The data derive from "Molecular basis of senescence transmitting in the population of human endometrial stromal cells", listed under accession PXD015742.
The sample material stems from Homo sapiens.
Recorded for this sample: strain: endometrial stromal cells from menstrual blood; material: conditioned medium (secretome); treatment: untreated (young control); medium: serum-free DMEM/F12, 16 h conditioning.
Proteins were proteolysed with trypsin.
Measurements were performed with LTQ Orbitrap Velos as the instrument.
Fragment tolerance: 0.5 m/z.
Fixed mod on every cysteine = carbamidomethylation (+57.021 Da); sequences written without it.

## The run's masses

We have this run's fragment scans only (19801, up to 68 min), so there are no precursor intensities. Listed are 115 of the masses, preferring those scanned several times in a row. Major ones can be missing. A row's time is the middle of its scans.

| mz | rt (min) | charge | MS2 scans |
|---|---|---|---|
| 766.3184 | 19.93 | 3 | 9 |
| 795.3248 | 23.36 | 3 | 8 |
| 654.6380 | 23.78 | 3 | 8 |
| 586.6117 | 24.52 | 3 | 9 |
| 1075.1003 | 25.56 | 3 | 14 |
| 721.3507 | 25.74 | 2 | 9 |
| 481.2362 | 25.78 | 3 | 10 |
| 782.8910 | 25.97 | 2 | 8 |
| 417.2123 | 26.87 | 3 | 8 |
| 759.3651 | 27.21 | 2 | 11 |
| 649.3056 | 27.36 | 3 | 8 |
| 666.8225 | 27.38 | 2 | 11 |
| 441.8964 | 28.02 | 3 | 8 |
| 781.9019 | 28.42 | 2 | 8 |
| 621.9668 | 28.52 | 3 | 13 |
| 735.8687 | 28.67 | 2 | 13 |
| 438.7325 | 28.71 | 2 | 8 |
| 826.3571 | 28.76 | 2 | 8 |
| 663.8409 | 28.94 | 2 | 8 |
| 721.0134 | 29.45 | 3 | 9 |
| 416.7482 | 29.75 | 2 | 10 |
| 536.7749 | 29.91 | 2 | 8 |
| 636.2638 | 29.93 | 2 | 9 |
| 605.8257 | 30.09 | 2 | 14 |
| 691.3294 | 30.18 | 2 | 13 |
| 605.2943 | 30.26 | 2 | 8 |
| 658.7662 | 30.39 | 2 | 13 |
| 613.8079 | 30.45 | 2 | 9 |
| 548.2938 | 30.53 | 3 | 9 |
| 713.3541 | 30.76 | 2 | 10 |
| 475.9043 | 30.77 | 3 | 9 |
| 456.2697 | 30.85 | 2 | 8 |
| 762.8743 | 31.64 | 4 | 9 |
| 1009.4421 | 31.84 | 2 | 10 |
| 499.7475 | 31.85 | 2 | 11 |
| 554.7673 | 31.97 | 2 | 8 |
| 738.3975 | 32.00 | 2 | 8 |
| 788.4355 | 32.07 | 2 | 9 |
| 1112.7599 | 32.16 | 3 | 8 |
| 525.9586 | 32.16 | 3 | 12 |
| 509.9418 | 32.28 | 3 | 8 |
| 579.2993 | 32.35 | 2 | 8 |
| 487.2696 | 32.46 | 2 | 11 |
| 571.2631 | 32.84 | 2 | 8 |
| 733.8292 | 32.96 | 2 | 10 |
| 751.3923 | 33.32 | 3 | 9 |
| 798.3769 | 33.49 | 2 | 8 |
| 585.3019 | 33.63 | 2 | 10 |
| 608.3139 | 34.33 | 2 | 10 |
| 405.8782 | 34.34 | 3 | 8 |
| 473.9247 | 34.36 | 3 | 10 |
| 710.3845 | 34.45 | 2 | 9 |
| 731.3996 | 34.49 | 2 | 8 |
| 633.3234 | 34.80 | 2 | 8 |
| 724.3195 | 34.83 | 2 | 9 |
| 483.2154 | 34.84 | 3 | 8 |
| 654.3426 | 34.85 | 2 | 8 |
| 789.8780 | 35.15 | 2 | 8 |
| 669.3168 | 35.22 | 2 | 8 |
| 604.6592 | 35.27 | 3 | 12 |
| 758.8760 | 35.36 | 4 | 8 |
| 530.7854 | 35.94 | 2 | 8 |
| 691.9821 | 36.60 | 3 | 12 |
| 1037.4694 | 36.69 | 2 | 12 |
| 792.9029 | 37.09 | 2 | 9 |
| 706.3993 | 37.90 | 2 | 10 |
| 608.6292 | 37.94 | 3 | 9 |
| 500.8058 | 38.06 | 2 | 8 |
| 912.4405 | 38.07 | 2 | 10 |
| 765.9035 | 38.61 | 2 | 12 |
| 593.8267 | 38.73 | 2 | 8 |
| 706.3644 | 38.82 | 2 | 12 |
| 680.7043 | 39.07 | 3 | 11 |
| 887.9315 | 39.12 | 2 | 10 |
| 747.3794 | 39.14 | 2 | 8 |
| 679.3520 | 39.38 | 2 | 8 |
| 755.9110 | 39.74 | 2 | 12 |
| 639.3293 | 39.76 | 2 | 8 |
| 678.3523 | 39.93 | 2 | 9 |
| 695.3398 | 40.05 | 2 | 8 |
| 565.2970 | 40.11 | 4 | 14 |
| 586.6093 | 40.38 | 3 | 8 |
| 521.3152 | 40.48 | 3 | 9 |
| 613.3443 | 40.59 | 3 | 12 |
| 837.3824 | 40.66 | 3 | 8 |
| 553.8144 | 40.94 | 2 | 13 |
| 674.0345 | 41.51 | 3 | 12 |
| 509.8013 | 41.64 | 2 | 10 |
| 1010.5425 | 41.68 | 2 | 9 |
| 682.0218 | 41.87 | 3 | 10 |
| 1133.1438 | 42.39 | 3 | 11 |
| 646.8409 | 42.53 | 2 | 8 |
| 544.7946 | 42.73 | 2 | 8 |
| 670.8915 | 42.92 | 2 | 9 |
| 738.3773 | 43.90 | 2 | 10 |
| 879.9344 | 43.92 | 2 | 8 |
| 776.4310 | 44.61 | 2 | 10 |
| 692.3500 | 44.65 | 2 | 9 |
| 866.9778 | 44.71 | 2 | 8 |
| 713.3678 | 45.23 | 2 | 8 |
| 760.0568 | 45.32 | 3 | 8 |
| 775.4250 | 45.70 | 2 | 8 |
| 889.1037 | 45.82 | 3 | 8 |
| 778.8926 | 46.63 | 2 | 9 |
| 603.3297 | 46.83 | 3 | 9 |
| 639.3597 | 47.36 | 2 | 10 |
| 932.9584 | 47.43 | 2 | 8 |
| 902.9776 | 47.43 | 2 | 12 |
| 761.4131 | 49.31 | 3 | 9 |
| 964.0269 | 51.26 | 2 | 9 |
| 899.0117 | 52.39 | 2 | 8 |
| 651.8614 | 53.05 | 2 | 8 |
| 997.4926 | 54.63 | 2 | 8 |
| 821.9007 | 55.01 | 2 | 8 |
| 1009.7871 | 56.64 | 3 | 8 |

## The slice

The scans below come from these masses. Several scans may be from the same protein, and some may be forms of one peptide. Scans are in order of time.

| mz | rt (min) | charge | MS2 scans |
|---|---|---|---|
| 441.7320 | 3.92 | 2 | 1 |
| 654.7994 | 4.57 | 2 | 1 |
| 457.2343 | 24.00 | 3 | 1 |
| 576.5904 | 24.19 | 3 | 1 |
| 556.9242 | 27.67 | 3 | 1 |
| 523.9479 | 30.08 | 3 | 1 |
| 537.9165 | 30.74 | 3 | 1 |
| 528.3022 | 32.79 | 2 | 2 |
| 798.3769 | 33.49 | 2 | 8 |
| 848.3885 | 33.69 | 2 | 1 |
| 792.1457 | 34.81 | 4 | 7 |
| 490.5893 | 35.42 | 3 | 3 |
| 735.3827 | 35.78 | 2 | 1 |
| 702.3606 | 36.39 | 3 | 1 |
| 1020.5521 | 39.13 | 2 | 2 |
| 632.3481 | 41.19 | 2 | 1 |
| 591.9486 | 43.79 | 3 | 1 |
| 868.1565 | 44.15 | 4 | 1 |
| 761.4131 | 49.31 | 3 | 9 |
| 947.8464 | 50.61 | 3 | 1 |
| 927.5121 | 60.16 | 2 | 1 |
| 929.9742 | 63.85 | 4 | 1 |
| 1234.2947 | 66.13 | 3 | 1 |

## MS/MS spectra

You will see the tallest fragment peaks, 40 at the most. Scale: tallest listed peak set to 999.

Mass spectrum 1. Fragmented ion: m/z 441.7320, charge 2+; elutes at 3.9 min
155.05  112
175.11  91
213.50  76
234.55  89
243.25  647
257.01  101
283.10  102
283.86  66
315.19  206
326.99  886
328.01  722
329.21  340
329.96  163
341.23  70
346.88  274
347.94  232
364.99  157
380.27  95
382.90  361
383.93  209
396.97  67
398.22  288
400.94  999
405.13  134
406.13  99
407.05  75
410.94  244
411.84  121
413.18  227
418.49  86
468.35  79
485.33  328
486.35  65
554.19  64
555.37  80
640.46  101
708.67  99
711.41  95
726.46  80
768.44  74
Suggested sequence: GPAGDRGPR 99%
From: Collagen alpha-2(I) chain (COL1A2, P08123)
Peak labels:
* 243.25 = y4²⁺
* 485.33 = y4
* 398.22 = b5
* 413.18 = y8²⁺
* 364.99 = y7²⁺
* 155.05 = b2
* 283.10 = b4
* 711.41 = y7-NH3
* 380.27 = b5-H2O
* 175.11 = y1
* 468.35 = y4-NH3
* 486.35 = y4 isotope
* 554.19 = b6

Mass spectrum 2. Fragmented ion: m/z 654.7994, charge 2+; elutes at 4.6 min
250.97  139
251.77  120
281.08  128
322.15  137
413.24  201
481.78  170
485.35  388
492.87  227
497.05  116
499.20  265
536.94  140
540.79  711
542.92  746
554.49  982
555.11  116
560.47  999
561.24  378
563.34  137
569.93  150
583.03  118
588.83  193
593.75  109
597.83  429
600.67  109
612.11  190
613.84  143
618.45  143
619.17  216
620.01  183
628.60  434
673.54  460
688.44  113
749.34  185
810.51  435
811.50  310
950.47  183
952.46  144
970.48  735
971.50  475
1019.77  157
Suggested sequence: NSHCHLSNSPR 99%
From: Laminin subunit alpha-4 (LAMA4, Q16363)
Peak labels:
* 560.47 = y5
* 554.49 = y9²⁺
* 970.48 = y8
* 971.50 = y8 isotope
* 673.54 = y6
* 810.51 = y7
* 597.83 = y10²⁺
* 499.20 = b4
* 749.34 = b6
* 950.47 = b8
* 952.46 = y8-H2O
* 322.15 = b3-NH3

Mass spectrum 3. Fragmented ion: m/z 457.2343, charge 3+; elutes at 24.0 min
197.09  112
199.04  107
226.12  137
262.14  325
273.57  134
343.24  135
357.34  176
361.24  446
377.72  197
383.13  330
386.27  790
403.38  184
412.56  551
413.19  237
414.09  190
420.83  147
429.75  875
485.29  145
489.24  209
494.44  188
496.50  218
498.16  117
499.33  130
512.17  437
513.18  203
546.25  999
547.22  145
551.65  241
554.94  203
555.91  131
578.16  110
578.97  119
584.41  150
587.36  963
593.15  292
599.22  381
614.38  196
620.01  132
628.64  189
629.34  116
Suggested sequence: HLFEISPGGAGER 80%
From: Rho GTPase-activating protein 22 (ARHGAP22, Q7Z5H3), if the peptide is right
Peak labels:
* 546.25 = y6
* 412.56 = b7²⁺
* 361.24 = y3
* 489.24 = y5
* 547.22 = y6 isotope
* 273.57 = y6²⁺

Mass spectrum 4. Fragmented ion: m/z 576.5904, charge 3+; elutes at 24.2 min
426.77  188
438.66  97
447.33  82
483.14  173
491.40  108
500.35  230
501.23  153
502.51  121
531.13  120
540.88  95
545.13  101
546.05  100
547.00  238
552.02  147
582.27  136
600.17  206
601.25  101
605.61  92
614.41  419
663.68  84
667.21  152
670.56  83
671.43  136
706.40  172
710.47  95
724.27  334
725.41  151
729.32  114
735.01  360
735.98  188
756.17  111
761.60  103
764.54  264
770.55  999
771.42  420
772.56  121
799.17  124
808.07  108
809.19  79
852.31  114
Suggested sequence: ISGGSVVEM(ox)QGDEM(ox)TR 99%
From: Isocitrate dehydrogenase [NADP] cytoplasmic (IDH1, O75874)
Peak labels:
* 614.41 = y10²⁺
* 724.27 = y6
* 764.54 = y14²⁺
* 500.35 = y8²⁺
* 426.77 = y7²⁺
* 667.21 = y5
* 725.41 = y6 isotope
* 582.27 = b7-H2O
* 531.13 = b11²⁺
* 729.32 = b8
* 852.31 = y7
* 808.07 = y15²⁺
* 438.66 = b9²⁺
* 663.68 = y11²⁺

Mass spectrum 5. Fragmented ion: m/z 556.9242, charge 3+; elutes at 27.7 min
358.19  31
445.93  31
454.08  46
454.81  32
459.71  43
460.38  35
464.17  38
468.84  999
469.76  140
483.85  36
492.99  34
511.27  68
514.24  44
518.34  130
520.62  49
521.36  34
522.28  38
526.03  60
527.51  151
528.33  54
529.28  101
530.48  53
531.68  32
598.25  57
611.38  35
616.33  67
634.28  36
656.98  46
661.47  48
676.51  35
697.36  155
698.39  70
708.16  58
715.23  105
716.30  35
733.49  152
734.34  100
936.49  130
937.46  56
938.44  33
Suggested sequence: SDGSTVSVPMM(ox)AQTNK 70%; or SDGSTVSVPM(ox)MAQTNK 15%
Same sequence; the site is what is uncertain.
From: Plasminogen activator inhibitor 1 (SERPINE1, P05121)
Peak labels (top candidate):
* 468.84 = y8²⁺
* 733.49 = b8
* 936.49 = y8
* 518.34 = y9²⁺
* 715.23 = b8-H2O
* 529.28 = b6-H2O
* 616.33 = b7-H2O
* 937.46 = y8 isotope
* 634.28 = b7
* 611.38 = y11²⁺
* 716.30 = b8-H2O isotope

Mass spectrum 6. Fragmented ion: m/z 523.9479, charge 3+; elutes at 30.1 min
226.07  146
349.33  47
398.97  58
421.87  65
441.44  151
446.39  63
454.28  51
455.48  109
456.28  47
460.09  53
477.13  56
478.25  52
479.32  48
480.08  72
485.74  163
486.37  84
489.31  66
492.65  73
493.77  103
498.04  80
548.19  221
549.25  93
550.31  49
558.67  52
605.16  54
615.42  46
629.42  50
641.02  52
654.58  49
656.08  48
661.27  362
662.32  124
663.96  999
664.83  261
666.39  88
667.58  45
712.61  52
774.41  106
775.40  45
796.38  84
Suggested sequence: GDVIYILSKEYNR 90%
From: Src kinase-associated phosphoprotein 2 (SKAP2, O75563)
Peak labels:
* 661.27 = b6
* 548.19 = b5
* 662.32 = b6 isotope
* 455.48 = y7²⁺
* 774.41 = b7
* 549.25 = b5 isotope
* 796.38 = y6
* 486.37 = b9-H2O²⁺
* 775.40 = b7 isotope

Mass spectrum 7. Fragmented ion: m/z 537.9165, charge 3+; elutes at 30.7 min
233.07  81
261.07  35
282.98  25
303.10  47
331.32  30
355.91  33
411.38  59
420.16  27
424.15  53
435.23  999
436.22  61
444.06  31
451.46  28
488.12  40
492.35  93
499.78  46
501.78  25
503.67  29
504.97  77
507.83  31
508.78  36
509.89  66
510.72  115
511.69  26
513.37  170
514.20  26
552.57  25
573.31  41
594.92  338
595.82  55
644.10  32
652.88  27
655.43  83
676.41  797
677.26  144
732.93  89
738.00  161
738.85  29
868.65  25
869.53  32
Suggested sequence: M(ox)LYYGEEHELSPK 99%
From: Laminin subunit alpha-4 (LAMA4, Q16363)
Peak labels:
* 676.41 = y11²⁺
* 594.92 = y10²⁺
* 513.37 = y9²⁺
* 732.93 = y12²⁺
* 233.07 = a2
* 424.15 = b3
* 573.31 = y5
* 261.07 = b2
* 355.91 = y6²⁺
* 644.10 = b5
* 331.32 = y3
* 420.16 = y7²⁺

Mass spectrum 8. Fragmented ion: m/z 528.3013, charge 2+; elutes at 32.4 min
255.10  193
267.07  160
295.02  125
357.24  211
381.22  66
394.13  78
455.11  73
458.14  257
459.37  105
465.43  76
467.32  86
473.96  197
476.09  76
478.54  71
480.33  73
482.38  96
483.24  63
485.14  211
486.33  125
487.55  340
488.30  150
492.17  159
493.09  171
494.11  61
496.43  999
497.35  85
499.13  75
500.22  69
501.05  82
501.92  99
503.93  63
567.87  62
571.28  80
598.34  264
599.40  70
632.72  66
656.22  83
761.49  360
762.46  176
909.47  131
Suggested sequence: M(ox)FYIKPIK 99%
From: Leukocyte cell-derived chemotaxin-2 (LECT2, O14960)
Peak labels:
* 761.49 = y6
* 598.34 = y5
* 458.14 = b3
* 357.24 = y3
* 762.46 = y6 isotope
* 267.07 = a2
* 909.47 = b7
* 295.02 = b2
* 467.32 = y4-H2O
* 571.28 = b4
* 599.40 = y5 isotope
* 381.22 = y6²⁺

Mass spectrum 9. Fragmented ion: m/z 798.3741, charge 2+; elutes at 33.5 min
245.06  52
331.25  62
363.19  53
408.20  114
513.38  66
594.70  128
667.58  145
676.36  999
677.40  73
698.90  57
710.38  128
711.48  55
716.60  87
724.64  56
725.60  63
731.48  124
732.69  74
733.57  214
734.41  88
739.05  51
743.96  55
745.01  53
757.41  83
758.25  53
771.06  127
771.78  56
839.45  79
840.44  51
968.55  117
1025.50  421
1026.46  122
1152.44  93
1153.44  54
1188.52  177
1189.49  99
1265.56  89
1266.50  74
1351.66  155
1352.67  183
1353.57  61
Compared with scan 7, the neutral mass is about 15.99 Da lighter. Recurring here: that scan's y3, y9²⁺, y10²⁺ and y11²⁺. Moved by the same mass: that scan's b2 to 245.06, b3 to 408.20.
Suggested sequence: MLYYGEEHELSPK 99%
From: Laminin subunit alpha-4 (LAMA4, Q16363)
Peak labels:
* 676.36 = y11²⁺
* 1025.50 = y9
* 1352.67 = b11
* 1188.52 = y10
* 1351.66 = y11
* 594.70 = y10²⁺
* 710.38 = y6
* 1026.46 = y9 isotope
* 968.55 = y8
* 408.20 = b3
* 1189.49 = y10 isotope
* 1152.44 = b9
* 1265.56 = b10
* 757.41 = b6
* 839.45 = y7
* 1266.50 = b10 isotope
* 513.38 = y9²⁺
* 331.25 = y3
* 1353.57 = b11 isotope
* 711.48 = y6 isotope
* 1153.44 = b9 isotope
* 758.25 = b6 isotope
* 245.06 = b2
* 840.44 = y7 isotope

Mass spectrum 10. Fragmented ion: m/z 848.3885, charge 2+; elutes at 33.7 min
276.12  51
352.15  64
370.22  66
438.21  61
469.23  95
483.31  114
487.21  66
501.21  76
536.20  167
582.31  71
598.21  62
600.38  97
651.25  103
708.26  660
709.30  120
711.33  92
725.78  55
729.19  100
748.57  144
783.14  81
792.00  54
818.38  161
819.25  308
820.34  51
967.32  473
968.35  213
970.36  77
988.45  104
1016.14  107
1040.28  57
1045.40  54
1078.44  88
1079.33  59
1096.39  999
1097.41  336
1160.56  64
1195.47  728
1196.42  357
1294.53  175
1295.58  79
Against scan 4, this peptide measures about 31.99 Da lighter. Moved by the same mass, divided by the ion's charge: that scan's y10²⁺ to 598.21, y14²⁺ to 748.57, y15²⁺ to 792.00.
Suggested sequence: ISGGSVVEMQGDEMTR 99%
From: Isocitrate dehydrogenase [NADP] cytoplasmic (IDH1, O75874)
Peak labels:
* 1096.39 = y9
* 1195.47 = y10
* 708.26 = y6
* 967.32 = y8
* 1196.42 = y10 isotope
* 1097.41 = y9 isotope
* 819.25 = y7-NH3
* 968.35 = y8 isotope
* 1294.53 = y11
* 536.20 = y4
* 818.38 = y7-H2O
* 748.57 = y14²⁺
* 709.30 = y6 isotope
* 483.31 = b6-H2O
* 988.45 = b10
* 651.25 = y5
* 600.38 = b7
* 711.33 = b8-H2O
* 1078.44 = y9-H2O
* 1295.58 = y11 isotope
* 970.36 = b10-H2O
* 501.21 = b6
* 582.31 = b7-H2O
* 1160.56 = b12
* 598.21 = y10²⁺
* 1045.40 = b11
* 792.00 = y15²⁺
* 276.12 = y2
* 820.34 = y7-NH3 isotope

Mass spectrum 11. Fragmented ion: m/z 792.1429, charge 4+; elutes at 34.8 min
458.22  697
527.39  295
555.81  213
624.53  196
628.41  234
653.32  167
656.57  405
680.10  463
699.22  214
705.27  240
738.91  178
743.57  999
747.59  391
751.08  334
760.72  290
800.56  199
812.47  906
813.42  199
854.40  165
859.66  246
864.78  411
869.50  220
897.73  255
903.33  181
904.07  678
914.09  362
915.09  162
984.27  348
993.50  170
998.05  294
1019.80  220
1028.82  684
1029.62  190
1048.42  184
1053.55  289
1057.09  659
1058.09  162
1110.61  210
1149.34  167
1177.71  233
Suggested sequence: GPSGPPGPDGNKGEPGVVGAVGTAGPSGPSGLPGER 90%
From: Collagen alpha-2(I) chain (COL1A2, P08123)
Peak labels:
* 812.47 = y8
* 458.22 = y4
* 1028.82 = b24²⁺
* 1057.09 = b25²⁺
* 864.78 = b20²⁺
* 914.09 = b21²⁺
* 984.27 = b23-H2O²⁺
* 751.08 = b17²⁺
* 527.39 = y11²⁺
* 1053.55 = y11
* 628.41 = y6
* 1177.71 = b28²⁺
* 869.50 = y9
* 555.81 = y12²⁺
* 1110.61 = y12
* 800.56 = b18²⁺
* 813.42 = y8 isotope
* 624.53 = b14²⁺
* 1149.34 = b27²⁺

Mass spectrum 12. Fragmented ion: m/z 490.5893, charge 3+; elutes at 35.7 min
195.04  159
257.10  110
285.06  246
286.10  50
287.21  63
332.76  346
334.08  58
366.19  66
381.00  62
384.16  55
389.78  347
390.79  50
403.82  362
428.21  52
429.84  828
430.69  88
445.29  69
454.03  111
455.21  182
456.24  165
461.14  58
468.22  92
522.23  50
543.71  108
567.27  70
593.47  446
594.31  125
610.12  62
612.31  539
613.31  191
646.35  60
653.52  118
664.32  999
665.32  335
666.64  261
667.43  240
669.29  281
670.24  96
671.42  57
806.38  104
Suggested sequence: HFVIDGHPVSFSK 99%
From: Laminin subunit alpha-4 (LAMA4, Q16363)
Peak labels:
* 664.32 = y6
* 429.84 = y8²⁺
* 612.31 = b5
* 593.47 = y11²⁺
* 403.82 = b7²⁺
* 332.76 = y6²⁺
* 665.32 = y6 isotope
* 669.29 = b6
* 666.64 = y12²⁺
* 285.06 = b2
* 613.31 = b5 isotope
* 653.52 = b12-H2O²⁺
* 257.10 = a2
* 543.71 = y10²⁺
* 806.38 = b7
* 670.24 = b6 isotope
* 468.22 = y4
* 567.27 = y5
* 366.19 = b3-H2O
* 646.35 = y6-H2O
* 384.16 = b3

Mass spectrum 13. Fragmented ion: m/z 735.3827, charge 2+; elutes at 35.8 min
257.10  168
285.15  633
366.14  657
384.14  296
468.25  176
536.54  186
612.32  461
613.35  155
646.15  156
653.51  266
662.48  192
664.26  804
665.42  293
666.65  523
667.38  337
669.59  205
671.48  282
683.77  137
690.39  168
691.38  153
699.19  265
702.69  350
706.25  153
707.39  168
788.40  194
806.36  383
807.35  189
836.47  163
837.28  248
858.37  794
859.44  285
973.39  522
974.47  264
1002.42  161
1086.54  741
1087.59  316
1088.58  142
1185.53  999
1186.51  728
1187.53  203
The same neutral mass as scan 12, at another charge and at about the same time. Shared peaks include scan 12's b2, b3, b5, b7, y4, y6 and y12²⁺.
Suggested sequence: HFVIDGHPVSFSK 99%
From: Laminin subunit alpha-4 (LAMA4, Q16363)
Peak labels:
* 1185.53 = y11
* 664.26 = y6
* 858.37 = y8
* 1086.54 = y10
* 1186.51 = y11 isotope
* 366.14 = b3-H2O
* 285.15 = b2
* 666.65 = y12²⁺
* 973.39 = y9
* 612.32 = b5
* 806.36 = b7
* 1087.59 = y10 isotope
* 384.14 = b3
* 665.42 = y6 isotope
* 859.44 = y8 isotope
* 974.47 = y9 isotope
* 788.40 = b7-H2O
* 662.48 = b12²⁺
* 807.35 = b7 isotope
* 468.25 = y4
* 257.10 = a2
* 1002.42 = b9
* 613.35 = b5 isotope

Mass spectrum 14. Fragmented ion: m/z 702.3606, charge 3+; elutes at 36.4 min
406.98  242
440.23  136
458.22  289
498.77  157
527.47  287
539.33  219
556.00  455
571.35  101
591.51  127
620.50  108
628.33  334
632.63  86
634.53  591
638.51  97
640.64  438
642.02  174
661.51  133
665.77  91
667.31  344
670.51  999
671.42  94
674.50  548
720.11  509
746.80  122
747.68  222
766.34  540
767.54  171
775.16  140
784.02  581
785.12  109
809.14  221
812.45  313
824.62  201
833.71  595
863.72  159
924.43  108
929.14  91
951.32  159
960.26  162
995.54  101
Compared with scan 11, this peptide measures about 1060.48 Da lighter. Recurring here: scan 11's y4, y6, y8 and y12²⁺.
Suggested sequence: GEPGVVGAVGTAGPSGPSGLPGER 99%
From: Collagen alpha-2(I) chain (COL1A2, P08123)
Peak labels:
* 670.51 = y15²⁺
* 833.71 = y19²⁺
* 784.02 = y18²⁺
* 766.34 = b9
* 720.11 = y16²⁺
* 556.00 = y12²⁺
* 667.31 = b8
* 628.33 = y6
* 812.45 = y8
* 458.22 = y4
* 539.33 = b6
* 824.62 = b20²⁺ or y19-H2O²⁺
* 642.02 = y14²⁺
* 767.54 = b9 isotope
* 960.26 = y22²⁺
* 440.23 = b5
* 661.51 = y15-H2O²⁺
* 591.51 = y13²⁺
* 924.43 = b11
* 995.54 = b12
* 571.35 = y5
* 638.51 = b16-H2O²⁺

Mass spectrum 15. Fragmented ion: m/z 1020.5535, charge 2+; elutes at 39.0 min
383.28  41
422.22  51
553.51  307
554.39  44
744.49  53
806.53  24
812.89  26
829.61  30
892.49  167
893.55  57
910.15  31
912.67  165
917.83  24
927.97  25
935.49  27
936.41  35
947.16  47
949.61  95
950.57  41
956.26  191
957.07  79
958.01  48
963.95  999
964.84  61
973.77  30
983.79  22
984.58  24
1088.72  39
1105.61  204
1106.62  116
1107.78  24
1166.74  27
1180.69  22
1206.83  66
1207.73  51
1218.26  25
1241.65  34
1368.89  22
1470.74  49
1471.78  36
Suggested sequence: EGPVGLPGIDGRPGPIGPAGAR 90%
From: Collagen alpha-2(I) chain (COL1A2, P08123)
Peak labels:
* 553.51 = y12²⁺ or b6
* 1105.61 = y12
* 956.26 = y21²⁺
* 892.49 = y10
* 1106.62 = y12 isotope
* 893.55 = y10 isotope
* 744.49 = y16²⁺
* 422.22 = b5-H2O
* 1470.74 = y16-NH3
* 383.28 = b4
* 1088.72 = y12-NH3
* 1471.78 = y16-NH3 isotope
* 829.61 = y18²⁺
* 935.49 = b10

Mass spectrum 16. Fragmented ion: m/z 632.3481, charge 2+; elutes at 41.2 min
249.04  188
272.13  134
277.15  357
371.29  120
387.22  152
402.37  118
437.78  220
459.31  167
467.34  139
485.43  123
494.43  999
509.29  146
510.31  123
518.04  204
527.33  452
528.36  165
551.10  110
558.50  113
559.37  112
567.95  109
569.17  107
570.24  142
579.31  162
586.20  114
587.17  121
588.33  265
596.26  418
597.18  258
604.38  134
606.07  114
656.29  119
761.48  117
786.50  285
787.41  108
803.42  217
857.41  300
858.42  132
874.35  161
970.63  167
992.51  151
Suggested sequence: FEIAFEVRPR 99%
From: Laminin subunit alpha-4 (LAMA4, Q16363)
Peak labels:
* 494.43 = y8²⁺
* 527.33 = y4
* 277.15 = b2
* 857.41 = y7-NH3
* 437.78 = y7²⁺
* 803.42 = y6
* 249.04 = a2
* 528.36 = y4 isotope
* 874.35 = y7
* 992.51 = b8
* 509.29 = y4-H2O
* 272.13 = y2
* 858.42 = y7-NH3 isotope
* 656.29 = y5
* 402.37 = y6²⁺

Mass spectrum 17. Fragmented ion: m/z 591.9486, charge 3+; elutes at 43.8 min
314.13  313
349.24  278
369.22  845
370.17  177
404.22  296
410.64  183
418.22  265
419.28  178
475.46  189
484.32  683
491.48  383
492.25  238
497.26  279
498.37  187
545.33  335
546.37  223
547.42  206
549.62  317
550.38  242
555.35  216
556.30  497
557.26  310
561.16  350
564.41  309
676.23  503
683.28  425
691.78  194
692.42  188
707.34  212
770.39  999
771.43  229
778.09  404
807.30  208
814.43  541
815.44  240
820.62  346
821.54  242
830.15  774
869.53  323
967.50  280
Suggested sequence: HNPTGTVLFMGQVM(ox)EP 99%
From: Plasminogen activator inhibitor 1 (SERPINE1, P05121)
Peak labels:
* 830.15 = b15²⁺
* 484.32 = b9²⁺
* 676.23 = y6
* 491.48 = y4
* 820.62 = b8
* 549.62 = b10²⁺
* 967.50 = b9
* 349.24 = b3
* 707.34 = b7
* 807.30 = y7
* 691.78 = b13²⁺
* 475.46 = b9-H2O²⁺
* 410.64 = b8²⁺

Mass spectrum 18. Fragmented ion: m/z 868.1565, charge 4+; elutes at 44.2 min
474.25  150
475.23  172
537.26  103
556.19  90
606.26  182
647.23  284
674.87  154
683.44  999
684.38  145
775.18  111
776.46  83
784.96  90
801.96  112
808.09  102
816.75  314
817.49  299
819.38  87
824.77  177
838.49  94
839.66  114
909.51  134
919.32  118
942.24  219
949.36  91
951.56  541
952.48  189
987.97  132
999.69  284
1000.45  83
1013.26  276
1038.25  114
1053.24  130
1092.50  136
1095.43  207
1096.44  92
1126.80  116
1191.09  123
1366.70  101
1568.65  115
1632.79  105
Suggested sequence: GDPGFPGAQGEPGSQGEPGDPGLPGPPGLSIGDGDQR 60%
From: Collagen alpha-2(IV) chain (COL4A2, P08572), if the peptide is right
Peak labels:
* 683.44 = y14²⁺
* 951.56 = y20²⁺
* 816.75 = y17²⁺
* 647.23 = y6
* 606.26 = y12²⁺
* 475.23 = y4
* 474.25 = b5
* 1092.50 = b12-H2O or b24-H2O²⁺
* 1053.24 = b23²⁺
* 919.32 = b20²⁺
* 1568.65 = b17
* 1632.79 = y17
* 784.96 = b17²⁺

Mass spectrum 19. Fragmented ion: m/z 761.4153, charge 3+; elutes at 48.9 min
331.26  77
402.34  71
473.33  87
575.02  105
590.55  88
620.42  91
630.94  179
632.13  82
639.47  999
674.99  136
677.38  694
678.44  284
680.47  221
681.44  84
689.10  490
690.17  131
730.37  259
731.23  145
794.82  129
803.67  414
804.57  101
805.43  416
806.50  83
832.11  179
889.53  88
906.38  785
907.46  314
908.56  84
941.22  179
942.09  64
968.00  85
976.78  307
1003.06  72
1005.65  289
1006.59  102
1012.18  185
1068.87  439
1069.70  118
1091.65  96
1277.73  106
Suggested sequence: VVGFHVLGPNAGEVTQGFAAALK 99%
From: Thioredoxin reductase 1, cytoplasmic (TXNRD1, Q16881)
Peak labels:
* 639.47 = b13²⁺ or b6
* 906.38 = y9 or b9
* 677.38 = y7
* 689.10 = b14²⁺ or y14²⁺
* 1068.87 = b22²⁺
* 805.43 = y8
* 803.67 = b16²⁺
* 976.78 = b20²⁺
* 1005.65 = y10
* 678.44 = y7 isotope
* 730.37 = b15-H2O²⁺
* 1012.18 = b21²⁺
* 832.11 = b17²⁺
* 941.22 = b19²⁺
* 1277.73 = b13
* 575.02 = b12²⁺
* 1006.59 = y10 isotope
* 1091.65 = b11
* 620.42 = y6
* 889.53 = y9-NH3 or b9-NH3
* 473.33 = y5
* 968.00 = b20-NH3²⁺ or b20-H2O²⁺
* 806.50 = y8 isotope
* 331.26 = y3
* 1003.06 = b21-H2O²⁺
* 402.34 = y4

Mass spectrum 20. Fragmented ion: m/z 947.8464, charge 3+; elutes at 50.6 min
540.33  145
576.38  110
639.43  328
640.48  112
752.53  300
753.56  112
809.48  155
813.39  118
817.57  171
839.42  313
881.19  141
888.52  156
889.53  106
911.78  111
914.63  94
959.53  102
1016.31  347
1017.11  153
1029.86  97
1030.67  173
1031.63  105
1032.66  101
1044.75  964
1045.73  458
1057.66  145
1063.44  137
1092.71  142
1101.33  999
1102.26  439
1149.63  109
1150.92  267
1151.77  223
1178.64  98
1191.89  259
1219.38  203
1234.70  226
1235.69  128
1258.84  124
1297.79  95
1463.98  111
Suggested sequence: VVGFHVLGPNAGEVTQGFAAALKCGLTK 90%
From: Thioredoxin reductase 1, cytoplasmic (TXNRD1, Q16881)
Peak labels:
* 639.43 = b6
* 752.53 = b7
* 888.52 = b9-H2O
* 809.48 = b8
* 540.33 = b5
* 753.56 = b7 isotope
* 640.48 = b6 isotope
* 911.78 = y18²⁺
* 889.53 = b9-H2O isotope
* 959.53 = y19-H2O²⁺
* 1297.79 = b26²⁺

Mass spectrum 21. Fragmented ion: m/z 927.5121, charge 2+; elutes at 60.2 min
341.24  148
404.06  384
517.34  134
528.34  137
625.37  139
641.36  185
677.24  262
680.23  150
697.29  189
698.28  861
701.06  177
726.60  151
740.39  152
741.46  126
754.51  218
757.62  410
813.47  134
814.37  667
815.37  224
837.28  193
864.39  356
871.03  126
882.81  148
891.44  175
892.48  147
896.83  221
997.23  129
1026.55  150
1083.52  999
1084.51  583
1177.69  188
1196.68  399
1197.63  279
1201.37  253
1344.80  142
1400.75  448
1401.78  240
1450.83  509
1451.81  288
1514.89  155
Suggested sequence: INLLGFLGLVHCLPCK 99%
From: Follistatin-related protein 3 (FSTL3, O95633)
Peak labels:
* 1083.52 = y9
* 814.37 = y6
* 1084.51 = y9 isotope
* 1450.83 = b13
* 1400.75 = y12
* 757.62 = y13²⁺
* 1196.68 = y10
* 404.06 = y3
* 1451.81 = b13 isotope
* 1197.63 = y10 isotope
* 677.24 = y5
* 1401.78 = y12 isotope
* 815.37 = y6 isotope
* 754.51 = b7-NH3
* 1177.69 = b11
* 641.36 = b6-NH3
* 701.06 = y12²⁺
* 1026.55 = y8
* 341.24 = b3
* 517.34 = y4
* 871.03 = y15²⁺

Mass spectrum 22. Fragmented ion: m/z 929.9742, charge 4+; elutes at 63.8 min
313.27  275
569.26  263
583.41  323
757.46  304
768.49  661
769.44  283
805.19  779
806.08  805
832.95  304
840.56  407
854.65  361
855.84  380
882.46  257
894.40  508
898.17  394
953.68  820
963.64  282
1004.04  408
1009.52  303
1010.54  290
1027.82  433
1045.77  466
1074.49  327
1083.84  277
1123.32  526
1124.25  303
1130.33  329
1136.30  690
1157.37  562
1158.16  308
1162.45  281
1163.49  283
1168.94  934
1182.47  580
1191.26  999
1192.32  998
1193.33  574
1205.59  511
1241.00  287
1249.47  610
Suggested sequence: NVVFSPYGVASVLAM(ox)LQLTTGGETQQQIQAAM(ox)GFK 90%
From: Plasminogen activator inhibitor 1 (SERPINE1, P05121)
Peak labels:
* 953.68 = b18²⁺
* 768.49 = y7
* 1249.47 = y23²⁺
* 1157.37 = y21²⁺
* 1045.77 = b20-H2O²⁺
* 1004.04 = b19²⁺
* 1009.52 = y9
* 769.44 = y7 isotope
* 963.64 = b9
* 1083.84 = y20²⁺
* 313.27 = b3
* 569.26 = y5

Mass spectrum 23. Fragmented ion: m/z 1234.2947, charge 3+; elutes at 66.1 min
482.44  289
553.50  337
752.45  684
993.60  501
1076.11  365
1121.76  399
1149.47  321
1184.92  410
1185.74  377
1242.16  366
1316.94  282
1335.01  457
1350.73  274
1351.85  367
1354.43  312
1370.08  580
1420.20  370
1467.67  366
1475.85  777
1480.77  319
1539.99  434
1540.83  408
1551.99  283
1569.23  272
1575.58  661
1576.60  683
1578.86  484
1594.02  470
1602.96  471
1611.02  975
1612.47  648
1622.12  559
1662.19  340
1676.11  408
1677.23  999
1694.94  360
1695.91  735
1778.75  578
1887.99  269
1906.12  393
Compared with scan 22, this peptide measures about 16.01 Da lighter. Shifted by that mass, divided by the ion's charge: that scan's y5 to 553.50, y7 to 752.45, y9 to 993.60, y21²⁺ to 1149.47.
Suggested sequence: NVVFSPYGVASVLAM(ox)LQLTTGGETQQQIQAAMGFK 90%
From: Plasminogen activator inhibitor 1 (SERPINE1, P05121)
Peak labels:
* 752.45 = y7
* 1370.08 = y26²⁺
* 993.60 = y9
* 1594.02 = y15
* 1184.92 = y22²⁺
* 1676.11 = b32²⁺
* 1121.76 = y10 or b11
* 1906.12 = b18
* 1694.94 = y16
* 553.50 = y5
* 1149.47 = y21²⁺
* 482.44 = y4
* 1551.99 = b15
* 1316.94 = b13-NH3
* 1350.73 = y12
* 1569.23 = y30-H2O²⁺
* 1887.99 = b18-H2O

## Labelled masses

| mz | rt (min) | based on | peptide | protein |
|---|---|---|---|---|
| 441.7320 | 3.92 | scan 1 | GPAGDRGPR | COL1A2 |
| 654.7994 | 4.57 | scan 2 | NSHCHLSNSPR | LAMA4 |
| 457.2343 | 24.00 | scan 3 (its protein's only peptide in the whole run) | HLFEISPGGAGER (uncertain) | ARHGAP22, if the peptide is right (rests on one peptide) |
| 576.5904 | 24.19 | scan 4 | ISGGSVVEM(ox)QGDEM(ox)TR | IDH1 |
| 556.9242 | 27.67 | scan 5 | SDGSTVSVPMM(ox)AQTNK (site uncertain) | SERPINE1 |
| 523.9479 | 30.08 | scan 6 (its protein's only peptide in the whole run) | GDVIYILSKEYNR | SKAP2 (rests on one peptide) |
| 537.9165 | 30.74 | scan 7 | M(ox)LYYGEEHELSPK | LAMA4 |
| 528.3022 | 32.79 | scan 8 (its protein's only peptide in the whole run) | M(ox)FYIKPIK | LECT2 (rests on one peptide) |
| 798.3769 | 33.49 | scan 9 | MLYYGEEHELSPK | LAMA4 |
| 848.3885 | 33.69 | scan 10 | ISGGSVVEMQGDEMTR | IDH1 |
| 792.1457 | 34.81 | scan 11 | GPSGPPGPDGNKGEPGVVGAVGTAGPSGPSGLPGER | COL1A2 |
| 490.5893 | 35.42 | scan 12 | HFVIDGHPVSFSK | LAMA4 |
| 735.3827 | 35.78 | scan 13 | HFVIDGHPVSFSK | LAMA4 |
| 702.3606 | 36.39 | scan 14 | GEPGVVGAVGTAGPSGPSGLPGER | COL1A2 |
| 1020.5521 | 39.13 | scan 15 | EGPVGLPGIDGRPGPIGPAGAR | COL1A2 |
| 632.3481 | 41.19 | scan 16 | FEIAFEVRPR | LAMA4 |
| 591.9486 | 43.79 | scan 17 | HNPTGTVLFMGQVM(ox)EP | SERPINE1 |
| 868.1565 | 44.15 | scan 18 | GDPGFPGAQGEPGSQGEPGDPGLPGPPGLSIGDGDQR (uncertain) | COL4A2, if the peptide is right |
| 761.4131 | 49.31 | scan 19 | VVGFHVLGPNAGEVTQGFAAALK | TXNRD1 |
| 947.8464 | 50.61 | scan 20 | VVGFHVLGPNAGEVTQGFAAALKCGLTK | TXNRD1 |
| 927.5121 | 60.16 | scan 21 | INLLGFLGLVHCLPCK | FSTL3 |
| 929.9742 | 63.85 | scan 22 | NVVFSPYGVASVLAM(ox)LQLTTGGETQQQIQAAM(ox)GFK | SERPINE1 |
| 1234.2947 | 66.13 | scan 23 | NVVFSPYGVASVLAM(ox)LQLTTGGETQQQIQAAMGFK | SERPINE1 |

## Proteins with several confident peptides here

- Scans 1, 11, 14 and 15: 4 peptides of Collagen alpha-2(I) chain (COL1A2, P08123). These scans cover residues 33-41, 465-486 and 610-645 of its 1366 residues.
- Scans 2, 7, 9, 12, 13 and 16: 4 peptides of Laminin subunit alpha-4 (LAMA4, Q16363). These scans cover residues 402-414, 1454-1464, 1670-1679 and 1795-1807 of its 1823 residues.
- Scans 5, 17, 22 and 23: 3 peptides of Plasminogen activator inhibitor 1 (SERPINE1, P05121). These scans cover residues 54-88, 215-230 and 387-402 of its 402 residues.
- Scans 19 and 20: 2 peptides of Thioredoxin reductase 1, cytoplasmic (TXNRD1, Q16881). These scans cover residues 585-612 of its 649 residues.